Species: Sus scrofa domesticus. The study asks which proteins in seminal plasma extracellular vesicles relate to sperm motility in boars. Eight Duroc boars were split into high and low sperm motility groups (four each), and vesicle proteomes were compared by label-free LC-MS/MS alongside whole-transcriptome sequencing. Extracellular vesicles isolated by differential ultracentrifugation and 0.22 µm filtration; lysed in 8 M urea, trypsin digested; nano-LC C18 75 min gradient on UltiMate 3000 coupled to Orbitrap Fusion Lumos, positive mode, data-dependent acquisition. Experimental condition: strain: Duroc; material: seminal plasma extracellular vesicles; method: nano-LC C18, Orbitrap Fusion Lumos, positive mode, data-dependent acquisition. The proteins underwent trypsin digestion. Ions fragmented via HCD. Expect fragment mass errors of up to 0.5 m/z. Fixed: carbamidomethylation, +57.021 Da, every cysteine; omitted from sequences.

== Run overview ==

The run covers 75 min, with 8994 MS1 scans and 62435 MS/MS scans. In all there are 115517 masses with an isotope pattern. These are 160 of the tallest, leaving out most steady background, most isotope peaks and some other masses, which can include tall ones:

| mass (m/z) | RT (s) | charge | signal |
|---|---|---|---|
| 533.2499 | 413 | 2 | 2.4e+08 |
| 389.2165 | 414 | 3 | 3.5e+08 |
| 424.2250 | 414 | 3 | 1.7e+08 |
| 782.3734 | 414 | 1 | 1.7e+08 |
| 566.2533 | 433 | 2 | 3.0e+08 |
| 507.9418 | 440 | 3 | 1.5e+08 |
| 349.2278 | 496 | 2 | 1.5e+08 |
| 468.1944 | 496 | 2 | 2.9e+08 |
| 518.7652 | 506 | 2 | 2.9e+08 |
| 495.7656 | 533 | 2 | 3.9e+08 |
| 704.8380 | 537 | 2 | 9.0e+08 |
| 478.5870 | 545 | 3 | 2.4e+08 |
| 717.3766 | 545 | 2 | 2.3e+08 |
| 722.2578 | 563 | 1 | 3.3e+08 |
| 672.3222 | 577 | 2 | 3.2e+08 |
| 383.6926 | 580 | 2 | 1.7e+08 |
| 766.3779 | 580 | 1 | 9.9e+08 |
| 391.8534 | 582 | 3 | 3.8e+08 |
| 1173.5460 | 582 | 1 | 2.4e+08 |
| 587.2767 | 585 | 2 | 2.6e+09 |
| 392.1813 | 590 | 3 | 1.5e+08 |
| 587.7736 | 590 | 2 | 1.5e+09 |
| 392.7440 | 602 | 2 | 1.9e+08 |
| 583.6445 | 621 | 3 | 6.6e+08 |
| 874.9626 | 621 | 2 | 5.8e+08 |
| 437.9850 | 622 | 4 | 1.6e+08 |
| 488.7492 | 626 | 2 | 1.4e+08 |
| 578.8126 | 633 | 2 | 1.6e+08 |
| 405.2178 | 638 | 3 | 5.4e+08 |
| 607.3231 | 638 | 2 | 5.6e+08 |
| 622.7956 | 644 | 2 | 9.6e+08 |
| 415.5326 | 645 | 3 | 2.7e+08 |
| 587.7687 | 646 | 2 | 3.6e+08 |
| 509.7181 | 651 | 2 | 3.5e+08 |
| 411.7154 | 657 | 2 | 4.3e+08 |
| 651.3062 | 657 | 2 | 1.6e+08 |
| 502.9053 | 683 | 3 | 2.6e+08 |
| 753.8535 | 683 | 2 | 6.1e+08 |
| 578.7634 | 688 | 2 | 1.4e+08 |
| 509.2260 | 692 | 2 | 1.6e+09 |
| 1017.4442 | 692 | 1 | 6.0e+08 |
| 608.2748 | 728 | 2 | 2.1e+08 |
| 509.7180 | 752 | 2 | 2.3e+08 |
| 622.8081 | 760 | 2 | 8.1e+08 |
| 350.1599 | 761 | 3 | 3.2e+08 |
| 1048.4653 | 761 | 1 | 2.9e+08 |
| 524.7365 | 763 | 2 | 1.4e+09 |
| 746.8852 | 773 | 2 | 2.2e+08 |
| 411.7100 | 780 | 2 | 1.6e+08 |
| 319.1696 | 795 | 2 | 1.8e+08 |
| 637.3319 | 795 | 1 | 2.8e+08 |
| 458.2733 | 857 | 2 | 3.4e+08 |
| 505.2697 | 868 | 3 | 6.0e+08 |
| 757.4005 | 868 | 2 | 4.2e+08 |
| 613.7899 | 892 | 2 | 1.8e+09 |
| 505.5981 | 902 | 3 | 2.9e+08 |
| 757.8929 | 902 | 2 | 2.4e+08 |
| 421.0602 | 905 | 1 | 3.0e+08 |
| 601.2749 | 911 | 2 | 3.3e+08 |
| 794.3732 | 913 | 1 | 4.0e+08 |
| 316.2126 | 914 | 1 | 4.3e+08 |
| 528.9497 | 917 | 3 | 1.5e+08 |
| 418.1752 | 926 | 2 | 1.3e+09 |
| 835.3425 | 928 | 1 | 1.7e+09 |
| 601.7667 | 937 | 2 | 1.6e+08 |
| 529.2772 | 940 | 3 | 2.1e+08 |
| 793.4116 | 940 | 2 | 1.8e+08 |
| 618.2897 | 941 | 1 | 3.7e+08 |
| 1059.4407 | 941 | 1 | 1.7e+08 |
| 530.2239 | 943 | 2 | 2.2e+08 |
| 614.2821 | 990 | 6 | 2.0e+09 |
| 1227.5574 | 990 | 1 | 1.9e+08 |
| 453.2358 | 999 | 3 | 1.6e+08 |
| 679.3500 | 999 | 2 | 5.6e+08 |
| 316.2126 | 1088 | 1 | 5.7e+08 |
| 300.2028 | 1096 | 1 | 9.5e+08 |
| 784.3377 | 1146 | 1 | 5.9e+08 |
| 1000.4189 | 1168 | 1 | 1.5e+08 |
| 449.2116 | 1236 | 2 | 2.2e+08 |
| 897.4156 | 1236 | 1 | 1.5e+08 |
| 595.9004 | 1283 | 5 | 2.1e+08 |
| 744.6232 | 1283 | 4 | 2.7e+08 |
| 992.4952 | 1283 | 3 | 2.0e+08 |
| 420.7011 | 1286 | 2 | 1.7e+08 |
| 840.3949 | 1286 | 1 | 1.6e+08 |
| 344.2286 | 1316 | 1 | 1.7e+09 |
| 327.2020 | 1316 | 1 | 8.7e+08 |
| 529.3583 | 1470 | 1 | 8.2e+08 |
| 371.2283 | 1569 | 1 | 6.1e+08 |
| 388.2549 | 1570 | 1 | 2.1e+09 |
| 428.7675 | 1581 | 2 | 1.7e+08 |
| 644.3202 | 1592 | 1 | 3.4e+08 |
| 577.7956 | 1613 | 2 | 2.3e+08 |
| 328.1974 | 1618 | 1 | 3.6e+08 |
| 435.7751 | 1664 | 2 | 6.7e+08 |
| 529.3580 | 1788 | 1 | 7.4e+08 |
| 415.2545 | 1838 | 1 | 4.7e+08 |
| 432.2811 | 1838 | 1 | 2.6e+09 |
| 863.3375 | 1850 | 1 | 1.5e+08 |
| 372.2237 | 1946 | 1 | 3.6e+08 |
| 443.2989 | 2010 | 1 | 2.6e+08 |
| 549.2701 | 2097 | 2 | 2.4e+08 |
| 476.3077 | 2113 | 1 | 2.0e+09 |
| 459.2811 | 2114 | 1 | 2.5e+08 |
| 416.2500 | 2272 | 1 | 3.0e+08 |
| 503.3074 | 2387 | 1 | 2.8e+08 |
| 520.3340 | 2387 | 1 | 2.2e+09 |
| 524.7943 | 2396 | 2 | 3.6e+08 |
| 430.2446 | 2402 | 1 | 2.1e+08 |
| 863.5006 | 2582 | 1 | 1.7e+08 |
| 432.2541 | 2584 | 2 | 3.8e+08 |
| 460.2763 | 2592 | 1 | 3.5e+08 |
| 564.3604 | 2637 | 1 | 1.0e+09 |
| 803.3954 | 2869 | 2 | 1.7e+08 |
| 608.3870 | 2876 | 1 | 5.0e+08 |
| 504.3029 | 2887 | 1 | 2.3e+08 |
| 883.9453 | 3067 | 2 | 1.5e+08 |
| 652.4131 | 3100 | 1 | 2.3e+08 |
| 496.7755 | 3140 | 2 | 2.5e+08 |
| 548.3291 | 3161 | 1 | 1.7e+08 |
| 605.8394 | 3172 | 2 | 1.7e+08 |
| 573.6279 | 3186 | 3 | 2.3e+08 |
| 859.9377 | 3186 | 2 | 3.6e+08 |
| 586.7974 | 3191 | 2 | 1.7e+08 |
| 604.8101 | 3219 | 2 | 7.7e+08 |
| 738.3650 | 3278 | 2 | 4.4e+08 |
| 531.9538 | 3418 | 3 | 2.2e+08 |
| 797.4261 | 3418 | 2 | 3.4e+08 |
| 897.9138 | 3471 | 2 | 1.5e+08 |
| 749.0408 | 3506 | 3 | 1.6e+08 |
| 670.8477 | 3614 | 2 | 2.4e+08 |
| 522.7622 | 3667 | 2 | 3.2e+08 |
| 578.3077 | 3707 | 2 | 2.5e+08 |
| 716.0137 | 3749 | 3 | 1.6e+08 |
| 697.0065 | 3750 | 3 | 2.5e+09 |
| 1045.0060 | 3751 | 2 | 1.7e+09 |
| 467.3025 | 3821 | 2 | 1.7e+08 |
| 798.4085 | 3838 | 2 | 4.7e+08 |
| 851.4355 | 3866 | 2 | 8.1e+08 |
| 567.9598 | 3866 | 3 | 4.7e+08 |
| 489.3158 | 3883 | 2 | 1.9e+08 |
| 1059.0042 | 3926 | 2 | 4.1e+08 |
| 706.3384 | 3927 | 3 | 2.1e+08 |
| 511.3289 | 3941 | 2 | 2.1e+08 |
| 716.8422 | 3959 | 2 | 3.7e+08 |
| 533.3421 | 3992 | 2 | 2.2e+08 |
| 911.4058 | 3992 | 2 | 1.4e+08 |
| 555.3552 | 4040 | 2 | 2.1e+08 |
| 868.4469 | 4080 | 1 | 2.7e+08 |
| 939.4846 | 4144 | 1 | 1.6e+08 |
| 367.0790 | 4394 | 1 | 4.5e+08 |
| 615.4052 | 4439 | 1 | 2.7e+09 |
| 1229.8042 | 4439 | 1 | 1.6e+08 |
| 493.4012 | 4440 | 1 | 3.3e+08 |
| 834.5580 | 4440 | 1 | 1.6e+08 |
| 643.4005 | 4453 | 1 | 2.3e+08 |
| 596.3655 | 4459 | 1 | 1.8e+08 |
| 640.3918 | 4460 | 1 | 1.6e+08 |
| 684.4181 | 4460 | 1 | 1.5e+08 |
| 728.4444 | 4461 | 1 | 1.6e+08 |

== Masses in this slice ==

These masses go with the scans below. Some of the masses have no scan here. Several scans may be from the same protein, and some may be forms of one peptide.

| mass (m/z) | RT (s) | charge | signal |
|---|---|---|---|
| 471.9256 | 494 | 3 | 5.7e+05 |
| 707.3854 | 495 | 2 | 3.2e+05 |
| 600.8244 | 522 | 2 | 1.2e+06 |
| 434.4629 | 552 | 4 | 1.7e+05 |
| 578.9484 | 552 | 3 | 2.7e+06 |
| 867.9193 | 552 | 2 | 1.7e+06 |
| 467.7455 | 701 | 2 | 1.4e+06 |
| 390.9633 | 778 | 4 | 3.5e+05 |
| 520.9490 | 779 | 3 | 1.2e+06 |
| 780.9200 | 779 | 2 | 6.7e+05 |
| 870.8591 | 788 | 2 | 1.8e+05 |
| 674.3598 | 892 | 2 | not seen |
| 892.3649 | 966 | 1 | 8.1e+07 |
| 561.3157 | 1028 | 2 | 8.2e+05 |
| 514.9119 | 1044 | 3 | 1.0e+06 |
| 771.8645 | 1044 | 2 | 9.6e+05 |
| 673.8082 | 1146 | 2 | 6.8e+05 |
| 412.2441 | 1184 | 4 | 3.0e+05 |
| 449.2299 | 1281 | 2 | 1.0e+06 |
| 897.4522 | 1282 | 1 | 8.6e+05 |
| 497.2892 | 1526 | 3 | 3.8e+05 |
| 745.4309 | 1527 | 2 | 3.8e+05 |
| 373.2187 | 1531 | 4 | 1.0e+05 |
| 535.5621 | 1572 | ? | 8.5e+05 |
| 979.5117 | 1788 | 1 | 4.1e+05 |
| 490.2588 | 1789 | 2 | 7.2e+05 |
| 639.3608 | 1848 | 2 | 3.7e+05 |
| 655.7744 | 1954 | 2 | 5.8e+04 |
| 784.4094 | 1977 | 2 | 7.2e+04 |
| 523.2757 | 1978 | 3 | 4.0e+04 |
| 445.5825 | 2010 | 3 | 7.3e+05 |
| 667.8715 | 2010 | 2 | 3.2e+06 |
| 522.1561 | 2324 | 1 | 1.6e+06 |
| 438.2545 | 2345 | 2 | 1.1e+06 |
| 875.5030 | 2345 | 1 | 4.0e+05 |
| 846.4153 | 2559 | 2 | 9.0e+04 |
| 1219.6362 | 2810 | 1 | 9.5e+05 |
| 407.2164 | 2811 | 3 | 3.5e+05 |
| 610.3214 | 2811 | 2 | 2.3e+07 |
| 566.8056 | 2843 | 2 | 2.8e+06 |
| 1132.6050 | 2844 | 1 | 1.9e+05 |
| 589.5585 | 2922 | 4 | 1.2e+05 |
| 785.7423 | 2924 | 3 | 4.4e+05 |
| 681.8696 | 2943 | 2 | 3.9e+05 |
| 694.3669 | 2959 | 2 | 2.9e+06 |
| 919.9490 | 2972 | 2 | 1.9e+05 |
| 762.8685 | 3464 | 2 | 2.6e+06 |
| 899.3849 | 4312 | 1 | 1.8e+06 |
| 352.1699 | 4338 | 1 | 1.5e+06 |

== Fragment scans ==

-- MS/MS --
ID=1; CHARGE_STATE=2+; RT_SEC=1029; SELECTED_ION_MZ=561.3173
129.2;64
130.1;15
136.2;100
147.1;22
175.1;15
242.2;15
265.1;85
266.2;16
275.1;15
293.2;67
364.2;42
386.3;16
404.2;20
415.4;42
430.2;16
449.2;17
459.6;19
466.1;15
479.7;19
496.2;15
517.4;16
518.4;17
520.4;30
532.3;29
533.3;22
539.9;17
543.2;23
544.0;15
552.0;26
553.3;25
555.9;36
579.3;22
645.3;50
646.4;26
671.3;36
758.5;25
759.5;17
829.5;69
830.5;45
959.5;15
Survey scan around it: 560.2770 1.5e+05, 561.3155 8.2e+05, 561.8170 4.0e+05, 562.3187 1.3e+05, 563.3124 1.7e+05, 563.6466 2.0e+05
Ions assigned: y1 = 147.1, y3 = 404.2, y4 = 532.3, y5 = 645.3, y6 = 758.5, y7 = 829.5, y7²⁺ = 415.4, b2 = 293.2, b3 = 364.2, y1-H2O = 129.2, y3-H2O = 386.3, a2 = 265.1, a4 = 449.2, b2-H2O or y2 = 275.1, y5+i = 646.4, y7+i = 830.5
Top hit: YEAILKEQK (confident, 99%)

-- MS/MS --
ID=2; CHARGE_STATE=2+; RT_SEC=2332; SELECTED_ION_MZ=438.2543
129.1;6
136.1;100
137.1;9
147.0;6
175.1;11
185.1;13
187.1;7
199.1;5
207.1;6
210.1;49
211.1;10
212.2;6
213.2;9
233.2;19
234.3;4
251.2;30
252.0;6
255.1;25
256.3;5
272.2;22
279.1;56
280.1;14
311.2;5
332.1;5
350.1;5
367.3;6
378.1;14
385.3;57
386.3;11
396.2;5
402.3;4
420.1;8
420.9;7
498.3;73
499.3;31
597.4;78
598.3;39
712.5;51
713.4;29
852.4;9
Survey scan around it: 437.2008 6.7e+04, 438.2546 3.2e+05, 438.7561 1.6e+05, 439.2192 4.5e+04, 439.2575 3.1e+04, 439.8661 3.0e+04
Ions assigned: y1 = 175.1, y2 = 272.2, y3 = 385.3, y4 = 498.3, y5 = 597.4, y6 = 712.5, b2 = 279.1, b3 = 378.1, y2-NH3 = 255.1, y3-H2O = 367.3, a2 = 251.2, a3 = 350.1, y3+i = 386.3, y4+i = 499.3, y5+i = 598.3, y6+i = 713.4
Top hit: YDVILPR (confident, 99%)

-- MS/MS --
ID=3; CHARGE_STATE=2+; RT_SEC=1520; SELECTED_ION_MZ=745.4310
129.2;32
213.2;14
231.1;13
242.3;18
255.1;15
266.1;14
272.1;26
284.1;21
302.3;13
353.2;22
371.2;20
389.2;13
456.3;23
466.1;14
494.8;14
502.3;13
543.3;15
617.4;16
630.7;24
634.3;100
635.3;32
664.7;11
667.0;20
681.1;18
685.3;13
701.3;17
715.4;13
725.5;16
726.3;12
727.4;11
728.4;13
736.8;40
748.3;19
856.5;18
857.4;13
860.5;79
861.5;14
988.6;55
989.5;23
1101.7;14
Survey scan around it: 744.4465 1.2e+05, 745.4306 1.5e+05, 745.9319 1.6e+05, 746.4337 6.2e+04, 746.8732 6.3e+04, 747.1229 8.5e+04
Ions assigned: y2 = 272.1, y5 = 634.3, y7 = 860.5, y8 = 988.6, y8²⁺ = 494.8, y9 = 1101.7, y12²⁺ = 681.1, b2 = 231.1, b3 = 302.3, b4 = 389.2, b5 = 502.3, b8 = 856.5, y2-NH3 = 255.1, y5-NH3 = 617.4, b2-H2O = 213.2, b3-H2O = 284.1, b4-H2O = 371.2, b7-H2O = 725.5, precursor-H2O²⁺ = 736.8, y5+i = 635.3, b8+i = 857.4, y7+i = 861.5, y8+i = 989.5
Top hit: ETASLKLLPHQPR (confident, 99%)

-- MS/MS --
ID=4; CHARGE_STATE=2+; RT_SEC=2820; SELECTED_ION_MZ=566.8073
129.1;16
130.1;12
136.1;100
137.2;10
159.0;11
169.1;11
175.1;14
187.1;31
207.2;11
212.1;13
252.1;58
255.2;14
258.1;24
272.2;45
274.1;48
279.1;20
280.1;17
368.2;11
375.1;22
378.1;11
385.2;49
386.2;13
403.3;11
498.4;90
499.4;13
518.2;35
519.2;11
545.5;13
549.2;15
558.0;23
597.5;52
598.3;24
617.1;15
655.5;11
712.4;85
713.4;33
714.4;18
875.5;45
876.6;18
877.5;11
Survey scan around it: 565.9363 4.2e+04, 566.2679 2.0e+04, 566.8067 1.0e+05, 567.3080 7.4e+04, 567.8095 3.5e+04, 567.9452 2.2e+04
Against scan 2, this peptide measures about 257.11 Da heavier. Shared peaks include scan 2's y1, y2, y3, y4, y5 and y6.
Ions assigned: y1 = 175.1, y2 = 272.2, y3 = 385.2, y4 = 498.4, y5 = 597.5, y6 = 712.4, y7 = 875.5, b2 = 187.1, b3 = 258.1, y2-NH3 = 255.2, y3-NH3 = 368.2, b2-H2O = 169.1, b4-H2O = 403.3, b5-H2O = 518.2, a2 = 159.0, precursor-H2O²⁺ = 558.0, imm. Y = 136.1, y3+i = 386.2, y4+i = 499.4, b5-H2O+i = 519.2, y5+i = 598.3, y6+i = 713.4, y7+i = 876.6
Top hit: EGAYDVILPR (confident, 99%)

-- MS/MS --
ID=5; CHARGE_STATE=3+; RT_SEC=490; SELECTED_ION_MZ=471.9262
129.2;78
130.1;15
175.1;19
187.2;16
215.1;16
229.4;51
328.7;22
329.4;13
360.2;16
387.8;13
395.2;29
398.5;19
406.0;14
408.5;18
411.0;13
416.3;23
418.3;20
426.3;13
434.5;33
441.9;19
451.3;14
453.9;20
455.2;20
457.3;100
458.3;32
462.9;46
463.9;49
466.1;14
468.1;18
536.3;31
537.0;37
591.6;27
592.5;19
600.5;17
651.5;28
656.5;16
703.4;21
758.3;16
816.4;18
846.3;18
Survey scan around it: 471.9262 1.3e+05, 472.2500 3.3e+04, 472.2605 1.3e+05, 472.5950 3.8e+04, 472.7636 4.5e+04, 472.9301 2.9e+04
Ions assigned: y1 = 175.1, y3 = 360.2, y4 = 457.3, y4²⁺ = 229.4, y6 = 656.5, y6²⁺ = 328.7, y8²⁺ = 468.1, y9²⁺ = 536.3, y10²⁺ = 600.5, y11³⁺ = 434.5, b2 = 215.1, b6 = 758.3, a2 = 187.2, precursor-H2O³⁺ = 466.1, y4+i = 458.3
Top hit: LTQHYDAKPKGR (confident, 99%)

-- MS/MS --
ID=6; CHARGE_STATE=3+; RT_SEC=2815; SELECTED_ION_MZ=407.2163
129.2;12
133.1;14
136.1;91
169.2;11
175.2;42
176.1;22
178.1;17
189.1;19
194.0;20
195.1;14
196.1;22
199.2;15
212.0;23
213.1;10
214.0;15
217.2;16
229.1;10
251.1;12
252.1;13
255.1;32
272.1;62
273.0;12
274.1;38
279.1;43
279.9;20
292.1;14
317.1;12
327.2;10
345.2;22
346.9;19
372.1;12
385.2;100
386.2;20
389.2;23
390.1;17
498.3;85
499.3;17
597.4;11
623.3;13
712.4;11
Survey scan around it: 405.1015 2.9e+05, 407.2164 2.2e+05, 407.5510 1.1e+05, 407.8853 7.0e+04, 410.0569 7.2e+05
Relative to scan 4, this peptide measures about 87.03 Da heavier. Recurring here: scan 4's y1, y2, y3, y4, y5 and y6. Moved by the same mass: that scan's b2 to 274.1 (b3 here), b3 to 345.2 (b4 here).
Ions assigned: y1 = 175.2, y2 = 272.1, y3 = 385.2, y4 = 498.3, y5 = 597.4, y6 = 712.4, b2 = 217.2, b3 = 274.1, b4 = 345.2, b6 = 623.3, a2 = 189.1, a4 = 317.1, imm. Y = 136.1, y3+i = 386.2, y4+i = 499.3
Top hit: SEGAYDVILPR (confident, 99%)

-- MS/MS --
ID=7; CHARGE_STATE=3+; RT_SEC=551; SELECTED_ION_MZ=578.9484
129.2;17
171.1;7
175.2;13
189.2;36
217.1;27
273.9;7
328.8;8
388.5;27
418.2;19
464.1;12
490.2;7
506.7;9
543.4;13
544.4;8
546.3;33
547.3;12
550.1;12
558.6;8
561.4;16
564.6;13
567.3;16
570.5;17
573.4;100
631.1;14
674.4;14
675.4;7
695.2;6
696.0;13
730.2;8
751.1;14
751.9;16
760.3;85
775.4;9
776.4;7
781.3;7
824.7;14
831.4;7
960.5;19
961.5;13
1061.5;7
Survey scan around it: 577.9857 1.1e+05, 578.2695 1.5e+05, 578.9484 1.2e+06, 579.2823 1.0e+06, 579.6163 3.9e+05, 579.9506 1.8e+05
Ions assigned: y1 = 175.2, y3 = 418.2, y4 = 546.3, y4²⁺ = 273.9, y5 = 674.4, y6 = 775.4, y6²⁺ = 388.5, y10²⁺ = 631.1, y11²⁺ = 695.2, y11³⁺ = 464.1, y12²⁺ = 760.3, y13²⁺ = 824.7, y13³⁺ = 550.1, b2 = 217.1, b6 = 730.2, b7 = 831.4, b8 = 960.5, b9 = 1061.5, b13²⁺ = 781.3, y12-H2O²⁺ = 751.1, a2 = 189.2, precursor-H2O³⁺ = 573.4, y4+i = 547.3, y5+i = 675.4, b8+i = 961.5
Top hit: SEEERVTETQKNER (confident, 99%)

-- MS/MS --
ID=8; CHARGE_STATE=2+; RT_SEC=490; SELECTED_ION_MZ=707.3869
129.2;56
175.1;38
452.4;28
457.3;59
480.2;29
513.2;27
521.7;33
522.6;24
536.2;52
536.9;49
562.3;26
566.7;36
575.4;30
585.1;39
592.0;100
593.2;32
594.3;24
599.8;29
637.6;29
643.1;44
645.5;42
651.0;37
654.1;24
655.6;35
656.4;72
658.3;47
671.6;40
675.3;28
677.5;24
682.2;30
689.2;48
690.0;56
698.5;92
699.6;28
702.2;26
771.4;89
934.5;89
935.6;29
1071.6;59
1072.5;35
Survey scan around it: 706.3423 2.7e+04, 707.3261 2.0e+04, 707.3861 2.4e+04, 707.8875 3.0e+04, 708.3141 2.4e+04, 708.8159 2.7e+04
The same neutral mass as scan 5, in a different charge state and at about the same time. The peaks in common include scan 5's y1, y4, y6 and y9²⁺.
Ions assigned: y1 = 175.1, y4 = 457.3, y6 = 656.4, y7 = 771.4, y8 = 934.5, y9 = 1071.6, y9²⁺ = 536.2, y11²⁺ = 651.0, b4 = 480.2, b10²⁺ = 592.0, precursor-H2O²⁺ = 698.5, y8+i = 935.6, y9+i = 1072.5
Top hit: LTQHYDAKPKGR (confident, 99%)

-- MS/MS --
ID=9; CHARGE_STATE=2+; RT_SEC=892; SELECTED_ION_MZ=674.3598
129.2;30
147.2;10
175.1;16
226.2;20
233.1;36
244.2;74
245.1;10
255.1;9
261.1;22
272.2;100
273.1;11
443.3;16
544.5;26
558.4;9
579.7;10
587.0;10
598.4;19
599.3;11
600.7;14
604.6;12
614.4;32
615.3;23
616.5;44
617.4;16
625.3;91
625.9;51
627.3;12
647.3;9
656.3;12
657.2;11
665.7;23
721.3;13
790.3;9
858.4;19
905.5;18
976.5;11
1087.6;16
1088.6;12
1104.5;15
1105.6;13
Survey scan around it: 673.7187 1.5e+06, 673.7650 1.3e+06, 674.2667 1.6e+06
Ions assigned: y1 = 147.2, y2 = 244.2, y4 = 443.3, y5 = 558.4, y6 = 721.3, y7 = 858.4, y9 = 1087.6, y9²⁺ = 544.5, b2 = 261.1, b5 = 627.3, b6 = 790.3, b7 = 905.5, b8 = 976.5, b9 = 1104.5, y1-H2O = 129.2, y2-H2O = 226.2, a2 = 233.1, y9+i = 1088.6, b9+i = 1105.6
Top hit: FLTQHYDAKPK (confident, 99%)

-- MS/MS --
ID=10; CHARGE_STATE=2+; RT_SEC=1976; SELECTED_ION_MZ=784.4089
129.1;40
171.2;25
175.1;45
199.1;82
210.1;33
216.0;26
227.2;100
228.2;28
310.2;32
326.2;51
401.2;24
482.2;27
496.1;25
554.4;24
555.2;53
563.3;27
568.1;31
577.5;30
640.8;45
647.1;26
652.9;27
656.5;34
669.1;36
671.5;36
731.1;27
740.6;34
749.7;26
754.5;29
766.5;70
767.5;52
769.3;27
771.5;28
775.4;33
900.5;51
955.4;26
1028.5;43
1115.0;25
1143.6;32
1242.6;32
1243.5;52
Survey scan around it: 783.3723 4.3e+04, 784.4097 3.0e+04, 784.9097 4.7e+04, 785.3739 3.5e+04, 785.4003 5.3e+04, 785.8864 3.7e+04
Ions assigned: y2 = 310.2, y4 = 555.2, y6 = 771.5, y7 = 900.5, y8 = 1028.5, y9 = 1143.6, y10 = 1242.6, y11²⁺ = 671.5, b2 = 227.2, b3 = 326.2, y1-H2O = 129.1, y9-H2O²⁺ = 563.3, a2 = 199.1, precursor-H2O²⁺ = 775.4
Top hit: LLVVDKETDNMYK (confident, 99%)

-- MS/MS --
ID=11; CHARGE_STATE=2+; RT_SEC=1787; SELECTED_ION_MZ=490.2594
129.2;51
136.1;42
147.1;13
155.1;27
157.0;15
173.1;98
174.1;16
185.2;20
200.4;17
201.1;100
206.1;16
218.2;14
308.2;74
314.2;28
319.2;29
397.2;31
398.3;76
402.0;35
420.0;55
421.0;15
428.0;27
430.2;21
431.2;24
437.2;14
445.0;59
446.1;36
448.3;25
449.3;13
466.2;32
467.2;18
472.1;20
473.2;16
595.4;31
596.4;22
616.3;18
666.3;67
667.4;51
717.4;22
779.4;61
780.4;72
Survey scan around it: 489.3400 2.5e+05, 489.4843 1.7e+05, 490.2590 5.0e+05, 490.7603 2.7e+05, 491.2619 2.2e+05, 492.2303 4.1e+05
Ions assigned: y1 = 147.1, y2 = 218.2, y3 = 319.2, y4 = 466.2, y5 = 595.4, y6 = 666.3, y7 = 779.4, b2 = 201.1, b3 = 314.2, y1-H2O = 129.2, y4-H2O = 448.3, a2 = 173.1
Top hit: AELAEFTAK (confident, 99%)

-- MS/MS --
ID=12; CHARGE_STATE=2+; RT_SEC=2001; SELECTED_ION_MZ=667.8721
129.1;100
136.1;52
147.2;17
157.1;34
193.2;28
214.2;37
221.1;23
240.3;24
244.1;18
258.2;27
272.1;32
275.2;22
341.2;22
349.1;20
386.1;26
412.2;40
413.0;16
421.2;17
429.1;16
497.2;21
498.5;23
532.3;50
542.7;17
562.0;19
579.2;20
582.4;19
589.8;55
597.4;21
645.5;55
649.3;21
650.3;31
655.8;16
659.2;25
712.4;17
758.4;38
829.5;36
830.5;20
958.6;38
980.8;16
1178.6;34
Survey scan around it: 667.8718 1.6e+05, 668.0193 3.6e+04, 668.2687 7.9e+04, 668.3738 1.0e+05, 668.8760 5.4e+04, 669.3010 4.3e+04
Compared with scan 1, the neutral mass is about 213.11 Da heavier. Shared peaks include that scan's y1, y4, y5, y6 and y7.
Ions assigned: y1 = 147.2, y2 = 275.2, y4 = 532.3, y5 = 645.5, y6 = 758.4, y7 = 829.5, y8 = 958.6, y10 = 1178.6, y10²⁺ = 589.8, b2 = 157.1, b3 = 214.2, y2-NH3 = 258.2, y3-H2O = 386.1, a2 = 129.1, a4 = 349.1, imm. Y = 136.1, y7+i = 830.5
Top hit: GVGYEAILKEQK (confident, 99%)

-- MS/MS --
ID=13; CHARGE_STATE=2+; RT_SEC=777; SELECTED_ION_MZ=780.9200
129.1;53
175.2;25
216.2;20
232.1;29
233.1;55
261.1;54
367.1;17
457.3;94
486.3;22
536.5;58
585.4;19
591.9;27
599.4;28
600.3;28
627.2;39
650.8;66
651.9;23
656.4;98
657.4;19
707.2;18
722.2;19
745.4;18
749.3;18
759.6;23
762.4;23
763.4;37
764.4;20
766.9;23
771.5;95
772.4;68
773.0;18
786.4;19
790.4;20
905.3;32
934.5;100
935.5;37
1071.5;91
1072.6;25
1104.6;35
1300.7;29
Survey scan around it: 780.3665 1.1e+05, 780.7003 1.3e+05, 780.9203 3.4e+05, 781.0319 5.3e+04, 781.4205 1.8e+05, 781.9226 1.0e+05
Against scan 8, the neutral mass is about 147.07 Da heavier. The peaks in common include scan 8's y1, y4, y6, y7, y8, y9, y9²⁺ and y11²⁺. Moved by the same mass: that scan's b4 to 627.2 (b5 here).
Ions assigned: y1 = 175.2, y2 = 232.1, y4 = 457.3, y5 = 585.4, y6 = 656.4, y7 = 771.5, y8 = 934.5, y9 = 1071.5, y9²⁺ = 536.5, y11 = 1300.7, y11²⁺ = 650.8, b2 = 261.1, b5 = 627.2, b6 = 790.4, b7 = 905.3, b9 = 1104.6, a2 = 233.1, a5 = 599.4, a6 = 762.4, y6+i = 657.4, y8+i = 935.5, y9+i = 1072.6
Top hit: FLTQHYDAKPKGR (confident, 99%)

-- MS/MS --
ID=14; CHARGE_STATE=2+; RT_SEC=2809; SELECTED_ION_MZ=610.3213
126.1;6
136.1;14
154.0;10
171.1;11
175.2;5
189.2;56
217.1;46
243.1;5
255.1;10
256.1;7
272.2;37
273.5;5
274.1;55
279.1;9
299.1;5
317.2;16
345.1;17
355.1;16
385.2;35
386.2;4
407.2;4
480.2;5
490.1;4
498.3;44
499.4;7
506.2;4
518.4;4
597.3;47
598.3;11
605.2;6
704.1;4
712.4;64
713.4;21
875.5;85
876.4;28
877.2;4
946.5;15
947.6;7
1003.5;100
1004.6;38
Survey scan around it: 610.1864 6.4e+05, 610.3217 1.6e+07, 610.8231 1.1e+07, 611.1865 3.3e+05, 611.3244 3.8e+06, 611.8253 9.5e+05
Same neutral mass as scan 6, at another charge and at about the same time. Recurring here: scan 6's b3, b4, y1, y2, y3, y4, y5 and y6.
Ions assigned: y1 = 175.2, y2 = 272.2, y3 = 385.2, y4 = 498.3, y5 = 597.3, y5²⁺ = 299.1, y6 = 712.4, y7 = 875.5, y8 = 946.5, y9 = 1003.5, b2 = 217.1, b3 = 274.1, b4 = 345.1, y2-NH3 = 255.1, b5-H2O = 490.1, b6-H2O = 605.2, b7-H2O = 704.1, a2 = 189.2, a4 = 317.2, imm. Y = 136.1, y3+i = 386.2, y4+i = 499.4, y5+i = 598.3, y6+i = 713.4, y7+i = 876.4, y8+i = 947.6, y9+i = 1004.6
Top hit: SEGAYDVILPR (confident, 99%)

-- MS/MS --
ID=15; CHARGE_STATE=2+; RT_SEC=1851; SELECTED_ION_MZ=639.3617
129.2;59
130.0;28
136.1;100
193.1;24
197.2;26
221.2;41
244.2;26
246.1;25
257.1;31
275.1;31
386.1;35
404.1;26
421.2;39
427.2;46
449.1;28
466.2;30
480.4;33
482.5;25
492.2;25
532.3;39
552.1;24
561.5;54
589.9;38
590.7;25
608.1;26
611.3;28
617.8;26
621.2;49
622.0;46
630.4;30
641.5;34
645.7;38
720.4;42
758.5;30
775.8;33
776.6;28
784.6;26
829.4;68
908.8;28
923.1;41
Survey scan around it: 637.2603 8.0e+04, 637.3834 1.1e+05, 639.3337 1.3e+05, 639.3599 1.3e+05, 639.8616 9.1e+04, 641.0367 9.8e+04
Relative to scan 12, this peptide measures about 57.02 Da lighter. The peaks in common include that scan's y2, y4, y6, y7 and y10²⁺.
Ions assigned: y2 = 275.1, y3 = 404.1, y4 = 532.3, y6 = 758.5, y7 = 829.4, y9²⁺ = 561.5, y10²⁺ = 589.9, b4 = 449.1, y2-H2O = 257.1, a5 = 492.2, a2 or y1-H2O = 129.2, precursor-H2O²⁺ = 630.4, imm. Y = 136.1
Top hit: VGYEAILKEQK (confident, 99%)

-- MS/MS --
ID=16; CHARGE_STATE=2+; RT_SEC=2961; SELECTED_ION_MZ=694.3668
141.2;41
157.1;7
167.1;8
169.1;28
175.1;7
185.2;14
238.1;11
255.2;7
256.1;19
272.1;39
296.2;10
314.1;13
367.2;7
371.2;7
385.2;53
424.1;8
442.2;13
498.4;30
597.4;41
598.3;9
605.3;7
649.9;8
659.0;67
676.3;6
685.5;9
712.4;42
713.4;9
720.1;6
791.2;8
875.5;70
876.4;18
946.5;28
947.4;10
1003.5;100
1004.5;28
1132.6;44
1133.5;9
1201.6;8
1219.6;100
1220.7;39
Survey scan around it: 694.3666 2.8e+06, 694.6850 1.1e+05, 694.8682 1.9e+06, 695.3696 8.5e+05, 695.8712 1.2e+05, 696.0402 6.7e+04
Relative to scan 14, the neutral mass is about 168.09 Da heavier. Recurring here: scan 14's y2, y3, y4, y5, y6, y7, y8 and y9. Moved by the same mass: scan 14's b3 to 442.2 (b5 here).
Ions assigned: y1 = 175.1, y2 = 272.1, y3 = 385.2, y4 = 498.4, y5 = 597.4, y6 = 712.4, y7 = 875.5, y8 = 946.5, y9 = 1003.5, y10 = 1132.6, y11 = 1219.6, y12²⁺ = 659.0, b2 = 169.1, b3 = 256.1, b5 = 442.2, b7 = 676.3, b8 = 791.2, y1-H2O = 157.1, y2-NH3 = 255.2, y11-H2O = 1201.6, y12-H2O²⁺ = 649.9, b3-H2O = 238.1, b5-H2O = 424.1, a2 = 141.2, precursor-H2O²⁺ = 685.5, y5+i = 598.3, y6+i = 713.4, y7+i = 876.4, y8+i = 947.4, y9+i = 1004.5, y10+i = 1133.5, y11+i = 1220.7
Top hit: APSEGAYDVILPR (confident, 99%)

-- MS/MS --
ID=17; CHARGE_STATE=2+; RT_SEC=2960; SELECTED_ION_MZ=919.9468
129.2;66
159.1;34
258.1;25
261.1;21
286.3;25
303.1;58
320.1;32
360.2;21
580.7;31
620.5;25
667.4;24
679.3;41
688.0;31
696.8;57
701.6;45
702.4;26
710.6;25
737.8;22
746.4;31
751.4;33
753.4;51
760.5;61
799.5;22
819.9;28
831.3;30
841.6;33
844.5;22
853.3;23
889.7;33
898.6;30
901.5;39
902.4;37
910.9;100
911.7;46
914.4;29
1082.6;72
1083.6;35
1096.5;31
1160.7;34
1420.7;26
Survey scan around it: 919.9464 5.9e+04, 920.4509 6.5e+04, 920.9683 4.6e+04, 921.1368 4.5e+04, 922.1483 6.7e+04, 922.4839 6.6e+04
Ions assigned: y2 = 320.1, y5 = 679.3, y8 = 1096.5, b10 = 1160.7, b10²⁺ = 580.7, b12 = 1420.7, b13²⁺ = 760.5, b14²⁺ = 853.3, b11-H2O²⁺ = 620.5, b14-H2O²⁺ = 844.5, precursor-H2O²⁺ = 910.9, imm. W = 159.1
Top hit: EGKNSQVFRNPYVWD (probable, 90%)

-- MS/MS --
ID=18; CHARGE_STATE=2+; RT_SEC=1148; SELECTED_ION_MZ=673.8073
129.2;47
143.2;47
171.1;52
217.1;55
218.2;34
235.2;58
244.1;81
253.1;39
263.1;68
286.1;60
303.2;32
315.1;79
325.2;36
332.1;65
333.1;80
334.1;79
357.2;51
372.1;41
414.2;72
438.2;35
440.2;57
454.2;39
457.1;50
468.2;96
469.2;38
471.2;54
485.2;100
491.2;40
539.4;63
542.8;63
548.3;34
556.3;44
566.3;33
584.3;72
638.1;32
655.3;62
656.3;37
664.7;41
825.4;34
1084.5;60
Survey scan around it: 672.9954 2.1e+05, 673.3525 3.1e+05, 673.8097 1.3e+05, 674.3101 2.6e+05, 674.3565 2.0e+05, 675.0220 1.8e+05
Ions assigned: y5 = 548.3, y7 = 825.4, y10 = 1084.5, y10²⁺ = 542.8, b2 = 263.1, a2 = 235.2, b3-H2O or y6²⁺ = 332.1, precursor-H2O²⁺ = 664.7
Top hit: FDSGDYNMAKAK (probable, 95%)

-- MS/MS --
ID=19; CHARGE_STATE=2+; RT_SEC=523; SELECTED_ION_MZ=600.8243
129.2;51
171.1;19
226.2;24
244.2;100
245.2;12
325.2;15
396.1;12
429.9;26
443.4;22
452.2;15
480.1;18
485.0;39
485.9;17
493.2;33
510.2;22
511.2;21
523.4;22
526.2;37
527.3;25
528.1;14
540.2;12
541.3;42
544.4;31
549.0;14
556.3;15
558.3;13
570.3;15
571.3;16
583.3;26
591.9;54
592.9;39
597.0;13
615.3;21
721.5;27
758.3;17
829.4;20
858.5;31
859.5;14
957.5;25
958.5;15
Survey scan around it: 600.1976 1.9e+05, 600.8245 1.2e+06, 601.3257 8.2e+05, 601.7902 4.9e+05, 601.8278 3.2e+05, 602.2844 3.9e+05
Relative to scan 9, the neutral mass is about 147.07 Da lighter. The peaks in common include scan 9's y2, y4, y5, y6, y7 and y9²⁺. Moved by the same mass: scan 9's b5 to 480.1 (b4 here), b7 to 758.3 (b6 here), b8 to 829.4 (b7 here), b9 to 957.5 (b8 here).
Ions assigned: y2 = 244.2, y4 = 443.4, y5 = 558.3, y6 = 721.5, y7 = 858.5, y7²⁺ = 429.9, y9²⁺ = 544.4, b4 = 480.1, b6 = 758.3, b7 = 829.4, b8 = 957.5, y1-H2O = 129.2, y2-H2O = 226.2, y8-H2O²⁺ = 485.0, b3-H2O = 325.2, a4 = 452.2, precursor-H2O²⁺ = 591.9, y7+i = 859.5, b8+i = 958.5
Top hit: LTQHYDAKPK (confident, 99%)

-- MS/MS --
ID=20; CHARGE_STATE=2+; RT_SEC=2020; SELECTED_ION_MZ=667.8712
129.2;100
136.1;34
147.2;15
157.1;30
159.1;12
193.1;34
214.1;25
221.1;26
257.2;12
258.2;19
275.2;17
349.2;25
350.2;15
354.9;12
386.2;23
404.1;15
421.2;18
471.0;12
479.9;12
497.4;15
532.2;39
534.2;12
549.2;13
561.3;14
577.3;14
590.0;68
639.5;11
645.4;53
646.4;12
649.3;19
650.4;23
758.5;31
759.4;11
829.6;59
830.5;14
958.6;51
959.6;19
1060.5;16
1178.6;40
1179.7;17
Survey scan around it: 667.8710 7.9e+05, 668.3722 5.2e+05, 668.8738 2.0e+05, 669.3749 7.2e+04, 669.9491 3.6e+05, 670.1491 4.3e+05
Same precursor as scan 12 and at about the same time. Shared peaks include that scan's y2, y4, y5, y6, y7, y8, y10 and y10²⁺.
Ions assigned: y1 = 147.2, y2 = 275.2, y3 = 404.1, y4 = 532.2, y5 = 645.4, y6 = 758.5, y7 = 829.6, y8 = 958.6, y8²⁺ = 479.9, y9²⁺ = 561.3, y10 = 1178.6, y10²⁺ = 590.0, y11²⁺ = 639.5, b2 = 157.1, b3 = 214.1, b6 = 577.3, b10 = 1060.5, y2-H2O = 257.2, y2-NH3 = 258.2, y3-H2O = 386.2, y8-H2O²⁺ = 471.0, a4 = 349.2, a6 = 549.2, a2 or y1-H2O = 129.2, imm. Y = 136.1, y5+i = 646.4, y6+i = 759.4, y7+i = 830.5, y8+i = 959.6, y10+i = 1179.7
Top hit: GVGYEAILKEQK (confident, 99%)

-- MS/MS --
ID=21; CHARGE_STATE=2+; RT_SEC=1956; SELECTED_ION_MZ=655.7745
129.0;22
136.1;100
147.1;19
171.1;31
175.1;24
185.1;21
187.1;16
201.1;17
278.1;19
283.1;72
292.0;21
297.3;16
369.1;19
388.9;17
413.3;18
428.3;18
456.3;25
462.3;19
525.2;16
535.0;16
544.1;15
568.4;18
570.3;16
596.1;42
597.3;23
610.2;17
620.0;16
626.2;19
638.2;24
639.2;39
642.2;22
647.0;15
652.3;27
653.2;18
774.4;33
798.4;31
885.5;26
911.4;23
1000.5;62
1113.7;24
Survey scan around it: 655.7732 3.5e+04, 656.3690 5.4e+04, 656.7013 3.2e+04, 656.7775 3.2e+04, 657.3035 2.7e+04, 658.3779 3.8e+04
Ions assigned: y1 = 147.1, y7 = 798.4, y8 = 885.5, y9 = 1000.5, b5 = 570.3, y2-NH3 = 201.1, a2 = 283.1, precursor-H2O²⁺ = 647.0
Top hit: YFDSGDYNMAK (probable, 95%)

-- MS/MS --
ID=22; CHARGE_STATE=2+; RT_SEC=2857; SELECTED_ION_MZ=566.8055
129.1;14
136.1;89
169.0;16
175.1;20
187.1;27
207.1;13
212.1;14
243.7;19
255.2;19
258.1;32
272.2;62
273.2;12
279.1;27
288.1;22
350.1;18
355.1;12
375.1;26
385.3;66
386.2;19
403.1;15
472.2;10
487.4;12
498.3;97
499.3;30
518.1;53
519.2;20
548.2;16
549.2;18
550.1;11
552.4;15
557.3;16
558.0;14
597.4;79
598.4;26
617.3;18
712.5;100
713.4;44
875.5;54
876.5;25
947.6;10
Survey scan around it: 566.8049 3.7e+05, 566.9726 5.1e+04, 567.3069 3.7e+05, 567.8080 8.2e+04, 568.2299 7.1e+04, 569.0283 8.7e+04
Same precursor as scan 4. The peaks in common include that scan's b3, y1, y2, y3, y4, y5, y6 and y7.
Ions assigned: y1 = 175.1, y2 = 272.2, y3 = 385.3, y4 = 498.3, y5 = 597.4, y6 = 712.5, y7 = 875.5, b2 = 187.1, b3 = 258.1, y2-NH3 = 255.2, b2-H2O = 169.0, b4-H2O = 403.1, b5-H2O = 518.1, b6-H2O = 617.3, imm. Y = 136.1, y3+i = 386.2, y4+i = 499.3, b5-H2O+i = 519.2, y5+i = 598.4, y6+i = 713.4, y7+i = 876.5
Top hit: EGAYDVILPR (confident, 99%)

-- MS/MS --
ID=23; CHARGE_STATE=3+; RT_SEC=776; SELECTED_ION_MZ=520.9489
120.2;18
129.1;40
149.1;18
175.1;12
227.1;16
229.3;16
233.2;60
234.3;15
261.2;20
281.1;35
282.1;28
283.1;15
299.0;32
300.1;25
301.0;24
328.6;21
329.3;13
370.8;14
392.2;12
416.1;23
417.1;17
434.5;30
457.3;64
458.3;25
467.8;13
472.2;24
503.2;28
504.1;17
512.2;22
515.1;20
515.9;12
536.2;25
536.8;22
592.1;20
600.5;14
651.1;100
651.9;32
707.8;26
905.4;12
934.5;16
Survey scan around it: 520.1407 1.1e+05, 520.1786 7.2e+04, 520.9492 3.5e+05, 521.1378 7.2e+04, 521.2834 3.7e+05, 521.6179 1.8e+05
Same neutral mass as scan 13, in a different charge state and at about the same time. Shared peaks include that scan's b2, b7, y1, y4, y8, y9²⁺ and y11²⁺.
Ions assigned: y1 = 175.1, y4 = 457.3, y4²⁺ = 229.3, y6²⁺ = 328.6, y8 = 934.5, y8²⁺ = 467.8, y9²⁺ = 536.2, y10²⁺ = 600.5, y11²⁺ = 651.1, y11³⁺ = 434.5, y12²⁺ = 707.8, b2 = 261.2, b7 = 905.4, a2 = 233.2, b4-H2O or y12³⁺ = 472.2, precursor-H2O³⁺ = 515.1, imm. F = 120.2, y4+i = 458.3
Top hit: FLTQHYDAKPKGR (confident, 99%)

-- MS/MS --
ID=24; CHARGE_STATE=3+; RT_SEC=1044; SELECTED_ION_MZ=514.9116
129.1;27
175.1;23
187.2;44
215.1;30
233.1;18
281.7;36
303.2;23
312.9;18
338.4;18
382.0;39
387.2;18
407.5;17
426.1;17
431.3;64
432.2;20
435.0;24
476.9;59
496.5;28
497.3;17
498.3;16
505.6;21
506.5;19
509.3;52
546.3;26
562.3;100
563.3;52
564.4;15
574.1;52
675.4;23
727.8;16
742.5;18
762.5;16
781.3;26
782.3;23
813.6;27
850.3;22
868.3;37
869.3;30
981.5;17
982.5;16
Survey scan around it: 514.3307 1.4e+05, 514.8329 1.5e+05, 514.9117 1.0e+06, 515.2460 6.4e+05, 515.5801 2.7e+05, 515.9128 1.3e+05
Ions assigned: y1 = 175.1, y2 = 303.2, y3 = 431.3, y4 = 562.3, y4²⁺ = 281.7, y5 = 675.4, y5²⁺ = 338.4, y6 = 762.5, y6²⁺ = 382.0, y11³⁺ = 476.9, b6 = 781.3, b7 = 868.3, b7²⁺ = 435.0, b8 = 981.5, b7-H2O = 850.3, y3+i = 432.2
Top hit: DGRYCESIMKQR (confident, 99%)

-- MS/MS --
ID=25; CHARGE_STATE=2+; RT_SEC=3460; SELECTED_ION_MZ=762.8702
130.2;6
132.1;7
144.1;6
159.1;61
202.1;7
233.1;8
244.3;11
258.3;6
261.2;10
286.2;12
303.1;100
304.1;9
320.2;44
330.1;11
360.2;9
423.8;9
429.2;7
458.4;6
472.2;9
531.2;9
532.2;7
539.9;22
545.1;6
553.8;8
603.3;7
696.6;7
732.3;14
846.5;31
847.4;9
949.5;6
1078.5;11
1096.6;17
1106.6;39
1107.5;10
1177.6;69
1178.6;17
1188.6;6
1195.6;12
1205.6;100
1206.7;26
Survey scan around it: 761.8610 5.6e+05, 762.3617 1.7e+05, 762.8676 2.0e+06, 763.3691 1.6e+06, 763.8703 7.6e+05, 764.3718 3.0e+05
Compared with scan 17, the neutral mass is about 314.15 Da lighter. The peaks in common include that scan's y2 and y8. Moved by the same mass, divided by the ion's charge: scan 17's b10 to 846.5 (b7 here), b10²⁺ to 423.8 (b7²⁺ here), b12 to 1106.6 (b9 here), b13²⁺ to 603.3 (b10²⁺ here), b14²⁺ to 696.6 (b11²⁺ here).
Ions assigned: y2 = 320.2, y7 = 949.5, y8 = 1096.6, y9 = 1195.6, b2 = 202.1, b3 = 330.1, b4 = 429.2, b6 = 732.3, b7 = 846.5, b7²⁺ = 423.8, b8²⁺ = 472.2, b9 = 1106.6, b9²⁺ = 553.8, b10 = 1205.6, b10²⁺ = 603.3, b11²⁺ = 696.6, y2-NH3 = 303.1, y8-H2O²⁺ = 539.9, b10-NH3 = 1188.6, y8-H2O or a9 = 1078.5, a10 or y9-H2O = 1177.6, imm. W = 159.1, b7+i = 847.4, b9+i = 1107.5, b10+i = 1206.7
Top hit: NSQVFRNPYVWD (confident, 99%)

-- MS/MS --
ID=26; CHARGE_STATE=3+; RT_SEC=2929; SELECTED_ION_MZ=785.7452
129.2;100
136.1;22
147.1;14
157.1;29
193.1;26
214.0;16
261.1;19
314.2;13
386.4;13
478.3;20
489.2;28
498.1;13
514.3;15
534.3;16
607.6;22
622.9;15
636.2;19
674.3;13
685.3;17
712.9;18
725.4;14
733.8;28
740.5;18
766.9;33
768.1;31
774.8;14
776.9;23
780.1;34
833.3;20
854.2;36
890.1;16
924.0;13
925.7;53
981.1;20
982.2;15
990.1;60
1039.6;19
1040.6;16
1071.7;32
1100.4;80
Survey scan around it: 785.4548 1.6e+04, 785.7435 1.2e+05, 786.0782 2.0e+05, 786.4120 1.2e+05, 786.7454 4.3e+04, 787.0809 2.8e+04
Relative to scan 12, this peptide measures about 1020.48 Da heavier. Recurring here: scan 12's b2, b3 and y1. Moved by the same mass, divided by the ion's charge: scan 12's y10²⁺ to 1100.4 (y19²⁺ here).
Ions assigned: y1 = 147.1, y2 = 261.1, y4 = 489.2, y5 = 636.2, y7 = 854.2, y9 = 1039.6, y12²⁺ = 712.9, y13²⁺ = 776.9, y14²⁺ = 833.3, y15²⁺ = 890.1, y16²⁺ = 925.7, y17²⁺ = 990.1, y18²⁺ = 1071.7, y19²⁺ = 1100.4, y19³⁺ = 733.8, y20³⁺ = 766.9, b2 = 157.1, b3 = 214.0, y17-H2O²⁺ = 981.1, a2 or y1-H2O = 129.2, precursor-H2O³⁺ = 780.1, imm. Y = 136.1
Top hit: GVGYEAILKEQKGQSMFVENK (confident, 99%)

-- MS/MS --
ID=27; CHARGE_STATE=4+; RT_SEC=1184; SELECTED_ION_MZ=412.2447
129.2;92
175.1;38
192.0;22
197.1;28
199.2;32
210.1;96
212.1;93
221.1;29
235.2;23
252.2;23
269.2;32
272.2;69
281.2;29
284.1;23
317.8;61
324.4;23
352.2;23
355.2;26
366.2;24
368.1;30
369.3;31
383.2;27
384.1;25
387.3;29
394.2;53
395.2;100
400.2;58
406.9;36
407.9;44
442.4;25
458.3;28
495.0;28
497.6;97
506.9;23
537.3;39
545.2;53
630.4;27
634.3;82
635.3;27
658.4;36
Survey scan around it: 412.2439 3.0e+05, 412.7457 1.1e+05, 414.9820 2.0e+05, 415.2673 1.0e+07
Relative to scan 3, the neutral mass is about 156.10 Da heavier. Recurring here: that scan's y2, y5 and y8²⁺. Shifted by that mass: that scan's b2 to 387.3 (b3 here), b3 to 458.3 (b4 here), b4 to 545.2 (b5 here), b5 to 658.4 (b6 here).
Ions assigned: y1 = 175.1, y2 = 272.2, y3 = 400.2, y4 = 537.3, y5 = 634.3, y5²⁺ = 317.8, y8²⁺ = 495.0, y9³⁺ = 368.1, y13³⁺ = 497.6, b3 = 387.3, b4 = 458.3, b5 = 545.2, b6 = 658.4, b7²⁺ = 394.2, b9²⁺ = 506.9, y3-NH3 = 383.2, a1 = 129.2, b2-NH3 or y4²⁺ = 269.2, y11²⁺ or a6 = 630.4, precursor-H2O⁴⁺ = 407.9, y5+i = 635.3
Top hit: RETASLKLLPHQPR (confident, 99%)

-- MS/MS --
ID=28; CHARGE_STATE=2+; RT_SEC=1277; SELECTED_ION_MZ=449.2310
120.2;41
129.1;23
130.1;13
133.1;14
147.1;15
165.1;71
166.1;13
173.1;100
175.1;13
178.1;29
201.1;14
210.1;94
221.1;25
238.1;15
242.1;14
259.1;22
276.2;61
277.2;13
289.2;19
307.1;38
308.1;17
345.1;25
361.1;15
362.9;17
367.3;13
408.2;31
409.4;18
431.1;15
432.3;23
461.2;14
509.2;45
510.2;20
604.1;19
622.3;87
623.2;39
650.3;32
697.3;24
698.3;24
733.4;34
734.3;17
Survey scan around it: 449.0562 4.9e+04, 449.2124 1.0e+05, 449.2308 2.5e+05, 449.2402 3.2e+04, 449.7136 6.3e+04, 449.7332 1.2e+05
Ions assigned: y1 = 147.1, y2 = 307.1, y3 = 408.2, y4 = 509.2, y5 = 622.3, b2 = 276.2, y1-H2O = 129.1, y2-H2O = 289.2, b2-NH3 = 259.1, y4+i = 510.2, y5+i = 623.2
Top hit: FQITTCK (confident, 99%)

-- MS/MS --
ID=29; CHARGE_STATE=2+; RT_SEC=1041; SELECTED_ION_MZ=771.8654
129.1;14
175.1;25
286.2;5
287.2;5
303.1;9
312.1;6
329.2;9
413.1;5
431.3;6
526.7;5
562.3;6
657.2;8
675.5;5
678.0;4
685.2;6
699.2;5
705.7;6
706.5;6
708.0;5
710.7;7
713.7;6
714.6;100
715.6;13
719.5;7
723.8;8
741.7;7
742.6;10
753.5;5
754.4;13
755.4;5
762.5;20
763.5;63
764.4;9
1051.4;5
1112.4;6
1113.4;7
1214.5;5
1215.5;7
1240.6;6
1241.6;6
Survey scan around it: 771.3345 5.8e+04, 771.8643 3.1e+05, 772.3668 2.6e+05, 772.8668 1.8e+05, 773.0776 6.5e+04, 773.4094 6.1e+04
Same neutral mass as scan 24, at another charge and at about the same time. The peaks in common include scan 24's y1, y2, y3, y4, y5 and y6.
Ions assigned: y1 = 175.1, y2 = 303.1, y3 = 431.3, y4 = 562.3, y5 = 675.5, y6 = 762.5, y8 = 1051.4, y9 = 1214.5, y11²⁺ = 714.6, b3 = 329.2, b9 = 1112.4, b10 = 1240.6, y2-NH3 = 286.2, b3-NH3 = 312.1, b10+i = 1241.6
Top hit: DGRYCESIMKQR (confident, 99%)

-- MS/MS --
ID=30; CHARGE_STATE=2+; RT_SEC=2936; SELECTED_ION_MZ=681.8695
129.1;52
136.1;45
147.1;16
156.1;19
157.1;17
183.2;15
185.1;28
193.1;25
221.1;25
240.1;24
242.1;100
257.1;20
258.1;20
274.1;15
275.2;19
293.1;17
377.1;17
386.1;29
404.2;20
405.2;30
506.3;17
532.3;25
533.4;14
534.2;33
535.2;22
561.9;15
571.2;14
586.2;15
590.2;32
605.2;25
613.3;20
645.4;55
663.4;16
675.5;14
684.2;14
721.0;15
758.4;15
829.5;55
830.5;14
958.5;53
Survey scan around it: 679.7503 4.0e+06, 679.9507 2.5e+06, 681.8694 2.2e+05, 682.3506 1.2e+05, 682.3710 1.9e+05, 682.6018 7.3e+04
Compared with scan 12, this peptide measures about 27.99 Da heavier. Shared peaks include that scan's y1, y2, y4, y5, y6, y7, y8 and y10²⁺. Shifted by that mass: that scan's b2 to 185.1, b3 to 242.1.
Ions assigned: y1 = 147.1, y2 = 275.2, y3 = 404.2, y4 = 532.3, y5 = 645.4, y6 = 758.4, y7 = 829.5, y8 = 958.5, y10²⁺ = 590.2, b2 = 185.1, b3 = 242.1, b4 = 405.2, b5 = 534.2, b6 = 605.2, y1-H2O = 129.1, y2-H2O = 257.1, y3-H2O = 386.1, a4 = 377.1, a5 = 506.3, imm. Y = 136.1, y7+i = 830.5
Top hit: [Formyl]-GVGYEAILKEQK (probable, 90%)

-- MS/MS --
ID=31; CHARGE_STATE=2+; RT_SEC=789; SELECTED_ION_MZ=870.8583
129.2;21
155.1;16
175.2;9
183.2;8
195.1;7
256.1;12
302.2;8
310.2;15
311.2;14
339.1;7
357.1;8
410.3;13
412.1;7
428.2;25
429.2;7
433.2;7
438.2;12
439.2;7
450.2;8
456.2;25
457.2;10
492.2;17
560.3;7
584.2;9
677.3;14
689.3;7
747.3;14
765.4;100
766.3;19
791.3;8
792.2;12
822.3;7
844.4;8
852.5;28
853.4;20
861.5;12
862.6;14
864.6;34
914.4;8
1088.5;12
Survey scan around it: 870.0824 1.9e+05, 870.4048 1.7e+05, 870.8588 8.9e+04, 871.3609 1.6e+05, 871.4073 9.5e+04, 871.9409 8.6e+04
Ions assigned: y1 = 175.2, y10 = 914.4, y12 = 1088.5
Top hit: GSSSGGGYSSGSSSYGSGGR (possible, 60%)

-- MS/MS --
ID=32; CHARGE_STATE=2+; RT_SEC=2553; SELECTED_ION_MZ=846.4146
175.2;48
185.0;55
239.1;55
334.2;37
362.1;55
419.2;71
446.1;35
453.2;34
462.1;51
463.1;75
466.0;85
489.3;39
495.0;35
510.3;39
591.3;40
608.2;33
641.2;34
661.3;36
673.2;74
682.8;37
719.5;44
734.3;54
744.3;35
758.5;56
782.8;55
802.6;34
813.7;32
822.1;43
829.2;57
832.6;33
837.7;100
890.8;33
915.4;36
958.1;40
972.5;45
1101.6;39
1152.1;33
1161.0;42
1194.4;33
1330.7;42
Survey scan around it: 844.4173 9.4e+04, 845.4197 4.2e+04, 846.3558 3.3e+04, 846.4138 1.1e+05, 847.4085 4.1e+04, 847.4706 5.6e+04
Ions assigned: y1 = 175.2, y3 = 489.3, y7 = 915.4, y8 = 972.5, y9 = 1101.6, y11 = 1330.7, y12²⁺ = 734.3, b3 = 362.1, b5 = 591.3, a3 = 334.2, precursor-H2O²⁺ = 837.7
Top hit: [Gln->pyro-Glu]-QLHTQEGIEPSWQR (confident, 99%)

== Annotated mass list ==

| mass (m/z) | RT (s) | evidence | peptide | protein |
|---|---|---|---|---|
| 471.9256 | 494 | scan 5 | LTQHYDAKPKGR | ANG |
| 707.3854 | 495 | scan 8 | LTQHYDAKPKGR | ANG |
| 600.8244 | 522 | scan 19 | LTQHYDAKPK | ANG |
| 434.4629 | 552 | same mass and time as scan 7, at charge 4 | SEEERVTETQKNER | RDX |
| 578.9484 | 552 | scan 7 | SEEERVTETQKNER | RDX |
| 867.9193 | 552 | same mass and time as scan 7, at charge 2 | SEEERVTETQKNER | RDX |
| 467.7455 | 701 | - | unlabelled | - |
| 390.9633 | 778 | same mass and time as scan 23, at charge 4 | FLTQHYDAKPKGR | ANG |
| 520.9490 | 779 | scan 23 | FLTQHYDAKPKGR | ANG |
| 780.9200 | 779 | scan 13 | FLTQHYDAKPKGR | ANG |
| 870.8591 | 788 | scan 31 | GSSSGGGYSSGSSSYGSGGR (uncertain) | KRT2 of Homo sapiens (or a close relative), a contaminant, if the peptide is right |
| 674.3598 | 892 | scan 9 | FLTQHYDAKPK | ANG |
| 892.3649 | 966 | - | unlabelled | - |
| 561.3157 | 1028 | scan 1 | YEAILKEQK | GPRC5C |
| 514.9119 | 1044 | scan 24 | DGRYCESIMKQR | ANG |
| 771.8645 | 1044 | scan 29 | DGRYCESIMKQR | ANG |
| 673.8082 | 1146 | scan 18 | FDSGDYNMAKAK | ENSA (or a close relative) |
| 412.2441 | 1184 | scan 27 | RETASLKLLPHQPR | PDZK1 |
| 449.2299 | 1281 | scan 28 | FQITTCK | ANG |
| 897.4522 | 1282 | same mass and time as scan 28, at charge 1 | FQITTCK | ANG |
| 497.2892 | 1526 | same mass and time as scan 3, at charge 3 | ETASLKLLPHQPR | PDZK1 |
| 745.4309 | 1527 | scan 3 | ETASLKLLPHQPR | PDZK1 |
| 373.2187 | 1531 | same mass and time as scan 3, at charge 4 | ETASLKLLPHQPR | PDZK1 |
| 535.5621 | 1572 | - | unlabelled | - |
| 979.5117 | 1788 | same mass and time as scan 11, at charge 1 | AELAEFTAK | RDX |
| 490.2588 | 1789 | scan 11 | AELAEFTAK | RDX |
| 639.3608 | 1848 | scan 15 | VGYEAILKEQK | GPRC5C |
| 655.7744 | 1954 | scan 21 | YFDSGDYNMAK | ENSA (or a close relative) |
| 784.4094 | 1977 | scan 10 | LLVVDKETDNMYK | PDZK1 |
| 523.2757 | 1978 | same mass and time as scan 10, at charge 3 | LLVVDKETDNMYK | PDZK1 |
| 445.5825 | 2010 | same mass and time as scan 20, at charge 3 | GVGYEAILKEQK | GPRC5C |
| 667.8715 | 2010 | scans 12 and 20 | GVGYEAILKEQK | GPRC5C |
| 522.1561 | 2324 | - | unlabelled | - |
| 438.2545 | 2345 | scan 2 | YDVILPR | GPRC5C |
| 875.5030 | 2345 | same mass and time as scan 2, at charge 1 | YDVILPR | GPRC5C |
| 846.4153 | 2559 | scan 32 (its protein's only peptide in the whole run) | [Gln->pyro-Glu]-QLHTQEGIEPSWQR | UBTD1 (rests on one peptide) |
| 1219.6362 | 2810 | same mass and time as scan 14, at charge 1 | SEGAYDVILPR | GPRC5C |
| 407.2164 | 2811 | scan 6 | SEGAYDVILPR | GPRC5C |
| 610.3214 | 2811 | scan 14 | SEGAYDVILPR | GPRC5C |
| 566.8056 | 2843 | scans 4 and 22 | EGAYDVILPR | GPRC5C |
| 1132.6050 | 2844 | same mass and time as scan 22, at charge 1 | EGAYDVILPR | GPRC5C |
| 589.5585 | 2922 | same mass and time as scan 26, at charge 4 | GVGYEAILKEQKGQSMFVENK | GPRC5C |
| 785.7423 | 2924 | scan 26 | GVGYEAILKEQKGQSMFVENK | GPRC5C |
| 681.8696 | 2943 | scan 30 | [Formyl]-GVGYEAILKEQK | GPRC5C |
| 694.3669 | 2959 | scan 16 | APSEGAYDVILPR | GPRC5C |
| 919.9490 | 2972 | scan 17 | EGKNSQVFRNPYVWD | GPRC5C |
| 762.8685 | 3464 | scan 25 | NSQVFRNPYVWD | GPRC5C |
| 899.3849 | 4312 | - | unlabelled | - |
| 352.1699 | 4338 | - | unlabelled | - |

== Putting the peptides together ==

- Scans 1, 2, 4, 6, 12, 14, 15, 16, 17, 20, 22, 25, 26 and 30: 10 peptides of G protein-coupled receptor class C group 5 member C (GPRC5C, A0A287BM30). These scans cover residues 367-387, 427-439 and 473-487 of its 487 residues.
- Scans 3, 10 and 27: 3 peptides of Na(+)/H(+) exchange regulatory cofactor NHE-RF3 (PDZK1, A0A4X1SL02). These scans cover residues 245-258 and 333-345 of its 533 residues.
- Scans 5, 8, 9, 13, 19, 23, 24, 28 and 29: 6 peptides of Angiogenin (ANG, P31346). These scans cover residues 33-57 and 99-105 of its 147 residues.
- Scans 7 and 11: 2 peptides of Radixin (RDX, P26044). These scans cover residues 419-427 and 510-523 of its 583 residues.
- Scans 18 and 21: 2 peptides of Alpha-endosulfine (ENSA, P68211). These scans cover residues 64-76 of its 121 residues. Each could also come from a close relative.